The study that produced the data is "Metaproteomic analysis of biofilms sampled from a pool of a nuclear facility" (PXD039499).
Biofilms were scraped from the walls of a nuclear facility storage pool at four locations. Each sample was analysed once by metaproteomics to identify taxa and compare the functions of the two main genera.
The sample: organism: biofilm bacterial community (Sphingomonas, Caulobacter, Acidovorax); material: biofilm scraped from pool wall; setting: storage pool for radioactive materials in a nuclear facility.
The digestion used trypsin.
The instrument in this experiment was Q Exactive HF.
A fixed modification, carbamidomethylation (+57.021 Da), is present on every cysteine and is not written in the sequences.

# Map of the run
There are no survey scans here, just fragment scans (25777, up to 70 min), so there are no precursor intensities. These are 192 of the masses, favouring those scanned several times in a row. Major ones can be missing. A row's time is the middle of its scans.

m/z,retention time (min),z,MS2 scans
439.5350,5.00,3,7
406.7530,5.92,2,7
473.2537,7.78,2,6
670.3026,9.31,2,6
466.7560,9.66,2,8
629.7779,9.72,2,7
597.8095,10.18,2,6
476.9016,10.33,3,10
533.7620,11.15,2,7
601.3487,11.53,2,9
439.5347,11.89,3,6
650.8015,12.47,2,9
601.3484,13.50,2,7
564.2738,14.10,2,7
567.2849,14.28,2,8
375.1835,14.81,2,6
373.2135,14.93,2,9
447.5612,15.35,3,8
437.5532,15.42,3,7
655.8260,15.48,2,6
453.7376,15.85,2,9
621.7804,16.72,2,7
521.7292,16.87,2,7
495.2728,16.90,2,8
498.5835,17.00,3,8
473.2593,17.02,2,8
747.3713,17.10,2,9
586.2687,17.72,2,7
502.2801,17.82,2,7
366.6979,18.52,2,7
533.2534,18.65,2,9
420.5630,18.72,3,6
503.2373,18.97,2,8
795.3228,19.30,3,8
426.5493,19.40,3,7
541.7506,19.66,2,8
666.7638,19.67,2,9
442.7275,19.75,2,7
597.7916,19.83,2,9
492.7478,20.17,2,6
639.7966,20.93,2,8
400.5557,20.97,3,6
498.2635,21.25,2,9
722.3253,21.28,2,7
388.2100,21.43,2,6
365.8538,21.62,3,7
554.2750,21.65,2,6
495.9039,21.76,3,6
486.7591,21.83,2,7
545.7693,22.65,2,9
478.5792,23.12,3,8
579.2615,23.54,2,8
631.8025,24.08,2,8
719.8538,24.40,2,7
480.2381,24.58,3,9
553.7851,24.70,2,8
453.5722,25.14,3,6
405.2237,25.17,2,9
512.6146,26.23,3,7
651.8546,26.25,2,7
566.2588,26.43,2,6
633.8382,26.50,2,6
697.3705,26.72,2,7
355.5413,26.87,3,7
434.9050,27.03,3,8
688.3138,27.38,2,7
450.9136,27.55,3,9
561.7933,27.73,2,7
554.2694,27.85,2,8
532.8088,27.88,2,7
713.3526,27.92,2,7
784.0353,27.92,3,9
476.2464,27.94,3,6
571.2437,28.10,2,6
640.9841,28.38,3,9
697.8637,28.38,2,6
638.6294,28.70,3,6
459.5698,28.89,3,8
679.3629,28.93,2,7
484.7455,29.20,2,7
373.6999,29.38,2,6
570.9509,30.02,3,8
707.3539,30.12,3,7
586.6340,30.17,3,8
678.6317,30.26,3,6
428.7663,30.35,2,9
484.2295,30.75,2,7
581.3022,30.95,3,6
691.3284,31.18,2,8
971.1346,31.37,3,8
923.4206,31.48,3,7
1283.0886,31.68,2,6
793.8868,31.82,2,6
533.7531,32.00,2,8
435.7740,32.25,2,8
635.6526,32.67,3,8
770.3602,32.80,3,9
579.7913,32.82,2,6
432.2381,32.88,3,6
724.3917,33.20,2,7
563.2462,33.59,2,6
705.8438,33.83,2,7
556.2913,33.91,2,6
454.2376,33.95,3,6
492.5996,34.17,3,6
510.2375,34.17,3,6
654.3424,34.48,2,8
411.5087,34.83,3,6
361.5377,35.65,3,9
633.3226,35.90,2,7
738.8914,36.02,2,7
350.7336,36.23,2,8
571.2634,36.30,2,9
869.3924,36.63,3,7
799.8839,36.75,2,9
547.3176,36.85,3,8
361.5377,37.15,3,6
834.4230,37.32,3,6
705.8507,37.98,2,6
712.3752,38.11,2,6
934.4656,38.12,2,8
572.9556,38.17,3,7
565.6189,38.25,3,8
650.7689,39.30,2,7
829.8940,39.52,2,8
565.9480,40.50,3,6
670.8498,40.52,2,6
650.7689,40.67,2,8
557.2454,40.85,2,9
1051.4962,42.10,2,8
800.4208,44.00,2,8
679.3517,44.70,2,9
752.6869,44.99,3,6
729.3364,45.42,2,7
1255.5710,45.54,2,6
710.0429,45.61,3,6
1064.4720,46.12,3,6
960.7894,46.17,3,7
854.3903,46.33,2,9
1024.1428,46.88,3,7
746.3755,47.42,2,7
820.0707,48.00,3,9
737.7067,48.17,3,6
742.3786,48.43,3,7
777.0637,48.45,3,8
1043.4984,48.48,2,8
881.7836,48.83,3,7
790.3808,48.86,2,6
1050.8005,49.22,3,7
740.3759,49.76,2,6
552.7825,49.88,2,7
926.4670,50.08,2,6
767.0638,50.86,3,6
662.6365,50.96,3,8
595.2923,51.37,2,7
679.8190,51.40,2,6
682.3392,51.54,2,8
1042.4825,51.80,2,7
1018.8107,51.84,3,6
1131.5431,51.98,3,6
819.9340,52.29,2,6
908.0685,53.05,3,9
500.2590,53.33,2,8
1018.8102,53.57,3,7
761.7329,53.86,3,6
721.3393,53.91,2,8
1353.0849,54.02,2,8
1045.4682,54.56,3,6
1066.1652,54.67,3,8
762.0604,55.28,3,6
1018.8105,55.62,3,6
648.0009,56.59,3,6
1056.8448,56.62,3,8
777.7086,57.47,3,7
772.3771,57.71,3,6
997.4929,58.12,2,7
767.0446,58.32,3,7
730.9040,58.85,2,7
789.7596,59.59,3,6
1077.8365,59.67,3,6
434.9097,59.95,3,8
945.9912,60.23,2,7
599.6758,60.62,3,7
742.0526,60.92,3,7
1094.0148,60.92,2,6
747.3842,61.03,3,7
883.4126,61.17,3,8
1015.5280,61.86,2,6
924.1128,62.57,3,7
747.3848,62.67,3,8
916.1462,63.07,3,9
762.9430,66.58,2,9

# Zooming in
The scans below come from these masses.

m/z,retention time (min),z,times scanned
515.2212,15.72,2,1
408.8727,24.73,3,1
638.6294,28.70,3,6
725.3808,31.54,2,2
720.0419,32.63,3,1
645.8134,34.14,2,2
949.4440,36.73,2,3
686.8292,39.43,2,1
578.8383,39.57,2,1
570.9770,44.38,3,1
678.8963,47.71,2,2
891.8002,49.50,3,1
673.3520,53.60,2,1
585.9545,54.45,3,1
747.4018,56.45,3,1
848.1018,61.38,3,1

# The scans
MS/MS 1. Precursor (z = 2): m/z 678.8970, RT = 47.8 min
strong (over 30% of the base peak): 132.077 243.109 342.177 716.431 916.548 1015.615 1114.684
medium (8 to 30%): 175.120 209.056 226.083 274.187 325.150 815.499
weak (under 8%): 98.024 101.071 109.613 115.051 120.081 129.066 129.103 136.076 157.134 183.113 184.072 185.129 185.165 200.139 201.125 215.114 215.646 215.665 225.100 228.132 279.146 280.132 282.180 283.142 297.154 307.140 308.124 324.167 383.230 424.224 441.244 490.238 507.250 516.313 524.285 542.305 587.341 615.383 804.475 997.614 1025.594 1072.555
Assignments:
243.109 b2
1015.615 y9
916.548 y8
342.177 b3
1114.684 y10
716.431 y6
226.083 b2-17
815.499 y7
274.187 y2
325.150 b3-17
175.120 y1
516.313 y4
615.383 y5
441.244 b4
228.132 int(QV)
524.285 b5-18
324.167 b3-18
215.114 a2
225.100 b2-18
101.071 Q immonium
200.139 int(QV-28)
201.125 int(VT)
183.113 int(VT-18)
Possible identities: {"NQVVTVTVLEVR": "99%"}

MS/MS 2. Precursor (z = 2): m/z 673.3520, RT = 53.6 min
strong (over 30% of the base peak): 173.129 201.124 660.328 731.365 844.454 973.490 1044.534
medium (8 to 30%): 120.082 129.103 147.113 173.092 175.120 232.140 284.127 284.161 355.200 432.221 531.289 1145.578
Assignments:
731.365 y7
844.454 y8
173.129 a2
201.124 b2
660.328 y6
973.490 y9
1044.534 y10
1145.578 y11
232.140 y2
173.092 int(TA)
531.289 y5
432.221 y4
284.161 b3-18
175.120 y1
355.200 b4-18
Possible identities: {"SLTAELAEVAEGR": "99%"}

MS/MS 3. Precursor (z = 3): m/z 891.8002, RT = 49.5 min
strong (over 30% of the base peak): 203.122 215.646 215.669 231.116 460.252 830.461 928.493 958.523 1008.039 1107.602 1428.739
Assignments:
460.252 y4
203.122 a2
958.523 y10
928.493 y18^2+
830.461 y8
231.116 b2
1107.602 y22^2+
1428.739 y14
Possible identities: {"VMTQSLSAVAEKVDQQGAGSLIGQQK": "90%"}

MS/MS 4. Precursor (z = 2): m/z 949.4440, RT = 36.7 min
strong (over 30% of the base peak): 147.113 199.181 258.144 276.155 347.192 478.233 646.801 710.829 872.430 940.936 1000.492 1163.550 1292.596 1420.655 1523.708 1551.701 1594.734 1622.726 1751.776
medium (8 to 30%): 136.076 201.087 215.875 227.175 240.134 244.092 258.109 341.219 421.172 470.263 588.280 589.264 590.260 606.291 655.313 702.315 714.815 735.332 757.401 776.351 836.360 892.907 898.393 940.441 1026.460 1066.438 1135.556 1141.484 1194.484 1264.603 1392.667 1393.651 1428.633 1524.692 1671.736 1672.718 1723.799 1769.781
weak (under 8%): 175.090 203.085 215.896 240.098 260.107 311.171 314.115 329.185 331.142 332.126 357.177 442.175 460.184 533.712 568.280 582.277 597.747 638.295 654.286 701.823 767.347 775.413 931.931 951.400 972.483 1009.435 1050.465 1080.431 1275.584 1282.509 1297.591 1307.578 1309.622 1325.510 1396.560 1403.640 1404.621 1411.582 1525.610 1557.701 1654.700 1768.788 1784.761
Assignments:
1292.596 b10
1420.655 b11
347.192 y3
1622.726 b13
147.113 y1
258.144 y2-18
710.829 b11^2+
1751.776 b14
276.155 y2
478.233 y4
1551.701 b12
199.181 a2
940.936 parent-17^2+
1523.708 a12
1163.550 b9
872.430 b7
1000.492 b8
646.801 b10^2+
1594.734 a13
606.291 y5
227.175 b2
836.360 y13^2+
1264.603 a10
714.815 y11^2+
589.264 y5-17
757.401 b6
735.332 y6
1392.667 a11
892.907 y14^2+
1135.556 a9
940.441 parent-18^2+
898.393 y7
776.351 b12^2+
1026.460 y8
341.219 b3
421.172 int(QYE)
244.092 int(NE)
201.087 int(AE)
258.109 int(EQ)
136.076 Y immonium
1141.484 y9
702.315 b11-17^2+
470.263 b4
1428.633 y11
588.280 y5-18
460.184 int(EQMA)
331.142 int(QMA)
203.085 int(MA)
1654.700 y13-17
332.126 int(MAE)
767.347 b12-18^2+
582.277 b9^2+
638.295 b10-17^2+
1297.591 y10
240.098 int(EQ-18)
1403.640 b11-17
175.090 int(MA-28)
701.823 b11-18^2+
260.107 int(QM)
1009.435 y8-17
314.115 int(MAE-18)
329.185 y3-18
357.177 int(LNE)
Possible identities: {"ILNEMRDQYEQMAEK": "99%"}

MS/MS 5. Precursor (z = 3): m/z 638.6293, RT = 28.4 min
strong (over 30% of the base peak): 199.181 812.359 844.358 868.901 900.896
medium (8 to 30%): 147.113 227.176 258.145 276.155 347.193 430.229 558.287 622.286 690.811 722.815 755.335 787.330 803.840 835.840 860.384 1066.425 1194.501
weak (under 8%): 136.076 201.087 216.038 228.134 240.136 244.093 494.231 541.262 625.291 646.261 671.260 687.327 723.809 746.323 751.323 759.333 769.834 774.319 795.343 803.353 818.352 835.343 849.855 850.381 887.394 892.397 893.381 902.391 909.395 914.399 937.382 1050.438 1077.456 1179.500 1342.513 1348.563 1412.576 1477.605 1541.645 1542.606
Relative to scan 4, this peptide measures about 15.99 Da heavier. Shared peaks include scan 4's b2, y1, y2 and y3. Moved by the same mass, divided by the ion's charge: scan 4's y4 to 494.231, y5 to 622.286, y6 to 751.323, y7 to 914.399, y11^2+ to 722.815.
Assignments:
199.181 a2
812.359 y13-64^2+
844.358 y13^2+
868.901 y14-64^2+
900.896 y14^2+
227.176 b2
722.815 y11^2+
690.811 y11-64^2+
147.113 y1
347.193 y3
258.145 y2-18
787.330 y12^2+
755.335 y12-64^2+
430.229 y4-64
276.155 y2
622.286 y5
835.840 y13-17^2+
558.287 y5-64
687.327 y6-64
136.076 Y immonium
892.397 y14-17^2+
494.231 y4
751.323 y6
244.093 int(NE)
228.134 int(LN)
835.343 y13-18^2+
914.399 y7
201.087 int(AE)
Possible identities: {"ILNEMRDQYEQM(+15.99)AEK": "99%"}

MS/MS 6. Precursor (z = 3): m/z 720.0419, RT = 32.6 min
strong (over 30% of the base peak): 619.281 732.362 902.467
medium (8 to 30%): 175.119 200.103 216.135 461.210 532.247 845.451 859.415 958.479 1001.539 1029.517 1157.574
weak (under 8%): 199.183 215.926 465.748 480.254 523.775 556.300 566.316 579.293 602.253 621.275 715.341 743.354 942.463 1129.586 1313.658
Assignments:
902.467 y9
619.281 y6
732.362 y7
1001.539 y10
532.247 y5
958.479 b10
845.451 y8
1029.517 b11
1157.574 b12
175.119 y1
859.415 b9
216.135 b2
200.103 int(AQ)
461.210 y4
1313.658 b14
579.293 b12^2+
1129.586 y11
715.341 y7-17
556.300 b6
602.253 y6-17
Possible identities: {"SKPVSGSSEVAQVGIISANGDR": "99%"}

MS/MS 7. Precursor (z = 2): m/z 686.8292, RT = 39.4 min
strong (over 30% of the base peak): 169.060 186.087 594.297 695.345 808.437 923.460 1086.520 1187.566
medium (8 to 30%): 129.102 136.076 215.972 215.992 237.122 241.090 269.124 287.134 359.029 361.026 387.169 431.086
Assignments:
186.087 b2
923.460 y8
808.437 y7
695.345 y6
1187.566 y10
1086.520 y9
594.297 y5
169.060 b2-17
269.124 b3-18
136.076 Y immonium
287.134 b3
Possible identities: {"GQTYDLTTGFNR": "99%"}

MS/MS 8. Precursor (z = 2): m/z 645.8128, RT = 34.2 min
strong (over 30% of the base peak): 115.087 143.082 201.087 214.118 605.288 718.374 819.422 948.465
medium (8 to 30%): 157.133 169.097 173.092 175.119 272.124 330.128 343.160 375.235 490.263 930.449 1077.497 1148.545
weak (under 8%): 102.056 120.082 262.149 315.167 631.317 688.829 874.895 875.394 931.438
Assignments:
819.422 y7
948.465 y8
143.082 b2
605.288 y5
201.087 int(AE)
718.374 y6
214.118 b3
115.087 a2
490.263 y4
1077.497 y9
1148.545 y10
173.092 int(AE-28)
930.449 y8-18
375.235 y3
175.119 y1
343.160 b4
272.124 int(AAE)
330.128 int(AEE)
315.167 a4
262.149 y2
931.438 y8-17
102.056 E immonium
Possible identities: {"AAAEETIDDLSR": "99%"}

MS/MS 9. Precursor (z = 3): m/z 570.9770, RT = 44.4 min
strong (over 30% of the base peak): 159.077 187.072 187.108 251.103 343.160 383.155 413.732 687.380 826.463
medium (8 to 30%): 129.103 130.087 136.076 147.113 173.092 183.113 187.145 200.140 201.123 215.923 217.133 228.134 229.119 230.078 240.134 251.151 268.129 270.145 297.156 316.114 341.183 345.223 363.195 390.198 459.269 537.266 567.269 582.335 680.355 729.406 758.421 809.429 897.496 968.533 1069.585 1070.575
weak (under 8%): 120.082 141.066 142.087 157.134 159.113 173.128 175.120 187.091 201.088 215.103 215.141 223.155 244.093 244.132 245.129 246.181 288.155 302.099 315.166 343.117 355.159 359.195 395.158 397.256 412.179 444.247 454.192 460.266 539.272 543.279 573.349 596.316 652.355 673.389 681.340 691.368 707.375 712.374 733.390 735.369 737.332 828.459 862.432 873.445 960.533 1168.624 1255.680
Assignments:
826.463 y7
413.732 y7^2+
343.160 b3
729.406 y6
1069.585 y10
229.119 b2
201.123 a2
680.355 int(PFANHL)
897.496 y8
240.134 int(AAP)
582.335 y5
129.103 y1-18
147.113 y1
968.533 y9
809.429 y7-17
567.269 int(PFANH)
341.183 int(TAAP)
270.145 int(SVT-18)
130.087 y1-17
397.256 y3
1255.680 y12
315.166 a3
244.132 int(TAA)
120.082 F immonium
288.155 int(SVT)
543.279 b5
712.374 y6-17
733.390 y14-17^2+
359.195 int(SVTA)
Possible identities: {"IDNLSVTAAPFANHLK": "99%"}

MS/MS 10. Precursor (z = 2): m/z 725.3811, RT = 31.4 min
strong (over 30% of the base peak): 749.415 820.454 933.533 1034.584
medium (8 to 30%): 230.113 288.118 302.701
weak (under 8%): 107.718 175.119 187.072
Assignments:
820.454 y8
933.533 y9
1034.584 y10
749.415 y7
230.113 int(TQ)
288.118 b3
187.072 b2
175.119 y1
Possible identities: {"GETQTIATTTLGTR": "99%"}

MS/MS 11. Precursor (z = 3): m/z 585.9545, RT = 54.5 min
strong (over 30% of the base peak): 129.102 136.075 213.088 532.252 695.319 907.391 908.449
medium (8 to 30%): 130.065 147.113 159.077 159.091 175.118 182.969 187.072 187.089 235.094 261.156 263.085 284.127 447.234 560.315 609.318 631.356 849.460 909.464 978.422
Assignments:
532.252 b4
136.075 Y immonium
695.319 b5
129.102 y1-18
213.088 int(PD)
907.391 b7
631.356 y5
447.234 y3
978.422 b8
261.156 y2
147.113 y1
159.091 W immonium
560.315 y4
159.077 int(DA-28)
187.072 int(DA)
849.460 y7
Possible identities: {"RYPDYPDAFALWNK": "99%"}

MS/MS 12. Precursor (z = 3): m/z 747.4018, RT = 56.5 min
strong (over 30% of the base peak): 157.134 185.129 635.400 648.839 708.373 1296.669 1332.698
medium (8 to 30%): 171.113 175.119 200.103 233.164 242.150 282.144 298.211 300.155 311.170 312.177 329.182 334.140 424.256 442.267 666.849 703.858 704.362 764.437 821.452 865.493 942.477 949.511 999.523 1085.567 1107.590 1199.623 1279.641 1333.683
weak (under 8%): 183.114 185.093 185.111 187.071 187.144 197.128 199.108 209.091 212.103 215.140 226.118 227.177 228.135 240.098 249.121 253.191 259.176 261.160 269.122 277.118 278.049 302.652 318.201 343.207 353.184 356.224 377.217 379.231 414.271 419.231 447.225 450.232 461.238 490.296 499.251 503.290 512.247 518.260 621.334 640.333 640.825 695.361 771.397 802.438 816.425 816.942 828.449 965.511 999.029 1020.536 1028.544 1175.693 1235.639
Assignments:
1296.669 y11
185.129 b2
635.400 y5
157.134 a2
648.839 y11^2+
865.493 y7
175.119 y1
704.362 y12-17^2+
334.140 int(FEG)
298.211 b3
1085.567 y9
764.437 y6
200.103 int(AQ)
282.144 int(EGL-18)
312.177 y2
1279.641 y11-17
242.150 int(GLA)
703.858 y12-18^2+
171.113 int(GL)
1199.623 y10
300.155 int(EGL)
261.160 y4-17^2+
1028.544 y8
226.118 int(QP)
277.118 int(FE)
212.103 int(PN)
447.225 int(IFEG)
187.071 int(EG)
318.201 y5^2+
640.333 y11-17^2+
269.122 int(PNG)
503.290 int(LIFE)
249.121 int(FE-28)
227.177 int(LI)
Possible identities: {"ALIFEGLAQPNGYTEPLLHR via the M+1 peak": "99%"}

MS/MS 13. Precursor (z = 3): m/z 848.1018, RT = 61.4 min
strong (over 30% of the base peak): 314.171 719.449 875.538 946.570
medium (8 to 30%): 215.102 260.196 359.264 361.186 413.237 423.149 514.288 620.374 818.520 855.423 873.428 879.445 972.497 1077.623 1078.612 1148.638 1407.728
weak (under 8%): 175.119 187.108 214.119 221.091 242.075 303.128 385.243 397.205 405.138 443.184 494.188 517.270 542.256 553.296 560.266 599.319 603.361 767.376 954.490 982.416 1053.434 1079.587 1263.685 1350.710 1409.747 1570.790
Assignments:
875.538 y8
946.570 y9
314.171 b3
719.449 y6
1077.623 y10
423.149 int(YGSD)
972.497 b11
873.428 b10
620.374 y5
215.102 b2
260.196 y2
413.237 b4
361.186 int(VNF)
818.520 y7
855.423 b10-18
1148.638 y11
1407.728 y14
359.264 y3
514.288 b5
954.490 b11-18
187.108 a2
385.243 a4
1570.790 y15
1350.710 y13
1263.685 y12
303.128 int(TGGS)
214.119 int(VN)
553.296 b6-18
603.361 y5-17
221.091 int(YG)
Possible identities: {"VDVVTGGSSAVYGSDAMAGVVNFVLK": "99%"}

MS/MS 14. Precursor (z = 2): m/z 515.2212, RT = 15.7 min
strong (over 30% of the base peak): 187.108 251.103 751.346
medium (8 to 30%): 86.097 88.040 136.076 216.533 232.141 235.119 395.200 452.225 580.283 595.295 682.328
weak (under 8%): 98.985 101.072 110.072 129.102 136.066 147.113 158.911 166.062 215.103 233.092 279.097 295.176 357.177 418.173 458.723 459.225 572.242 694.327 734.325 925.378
Assignments:
251.103 a2
751.346 y7
136.076 Y immonium
452.225 y4
88.040 a1
232.141 y2
580.283 y5
395.200 y3
279.097 b2
694.327 y6
734.325 y7-17
101.072 Q immonium
Possible identities: {"DYGNQGYGR": "99%"}

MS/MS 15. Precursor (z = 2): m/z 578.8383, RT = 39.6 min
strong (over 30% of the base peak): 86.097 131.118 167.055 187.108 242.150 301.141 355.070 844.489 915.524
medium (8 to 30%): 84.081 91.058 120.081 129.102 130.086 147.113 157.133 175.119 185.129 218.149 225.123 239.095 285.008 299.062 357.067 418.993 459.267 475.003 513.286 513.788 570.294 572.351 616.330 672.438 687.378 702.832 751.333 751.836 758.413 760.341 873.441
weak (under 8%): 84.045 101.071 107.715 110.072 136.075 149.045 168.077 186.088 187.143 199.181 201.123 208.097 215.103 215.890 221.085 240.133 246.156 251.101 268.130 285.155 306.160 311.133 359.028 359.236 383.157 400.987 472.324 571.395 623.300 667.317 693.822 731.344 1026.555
Assignments:
915.524 y9
86.097 L/I immonium
242.150 b2
844.489 y8
225.123 b2-17
672.438 y6
175.119 y1
513.788 y10-17^2+
513.286 y10-18^2+
1026.555 y10-17
101.071 Q immonium
472.324 y4
246.156 y2
84.045 Q-17 immonium
571.395 y5
359.236 y3
Possible identities: {"LQAGDTVLLAR": "99%"}
Likely co-fragmented peptide: QGVDADINGLR, charge 2, m/z 579.30; its peaks: b2 186.088, b3 285.155, y4 459.267, y5 572.351, y6 687.378, y7 758.413, y8 873.441

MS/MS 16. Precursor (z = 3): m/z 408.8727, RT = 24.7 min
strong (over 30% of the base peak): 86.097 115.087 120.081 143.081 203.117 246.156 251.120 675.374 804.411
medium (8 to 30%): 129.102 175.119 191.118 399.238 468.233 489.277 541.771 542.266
Assignments:
246.156 y2
120.081 F immonium
115.087 a2
804.411 y7
675.374 y6
143.081 b2
489.277 y4
468.233 y8^2+
175.119 y1
541.771 y9^2+
Possible identities: {"AAFMESVKDAR": "99%"}

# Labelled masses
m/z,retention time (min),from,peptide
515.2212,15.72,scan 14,DYGNQGYGR
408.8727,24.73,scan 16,AAFMESVKDAR
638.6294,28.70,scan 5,ILNEMRDQYEQM(+15.99)AEK
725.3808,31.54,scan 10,GETQTIATTTLGTR
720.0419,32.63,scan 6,SKPVSGSSEVAQVGIISANGDR
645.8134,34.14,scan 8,AAAEETIDDLSR
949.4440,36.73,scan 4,ILNEMRDQYEQMAEK
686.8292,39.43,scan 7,GQTYDLTTGFNR
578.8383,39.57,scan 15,LQAGDTVLLAR
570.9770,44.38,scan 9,IDNLSVTAAPFANHLK
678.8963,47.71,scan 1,NQVVTVTVLEVR
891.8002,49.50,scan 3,VMTQSLSAVAEKVDQQGAGSLIGQQK
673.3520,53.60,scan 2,SLTAELAEVAEGR
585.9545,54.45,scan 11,RYPDYPDAFALWNK
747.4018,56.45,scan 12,ALIFEGLAQPNGYTEPLLHR via the M+1 peak
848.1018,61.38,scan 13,VDVVTGGSSAVYGSDAMAGVVNFVLK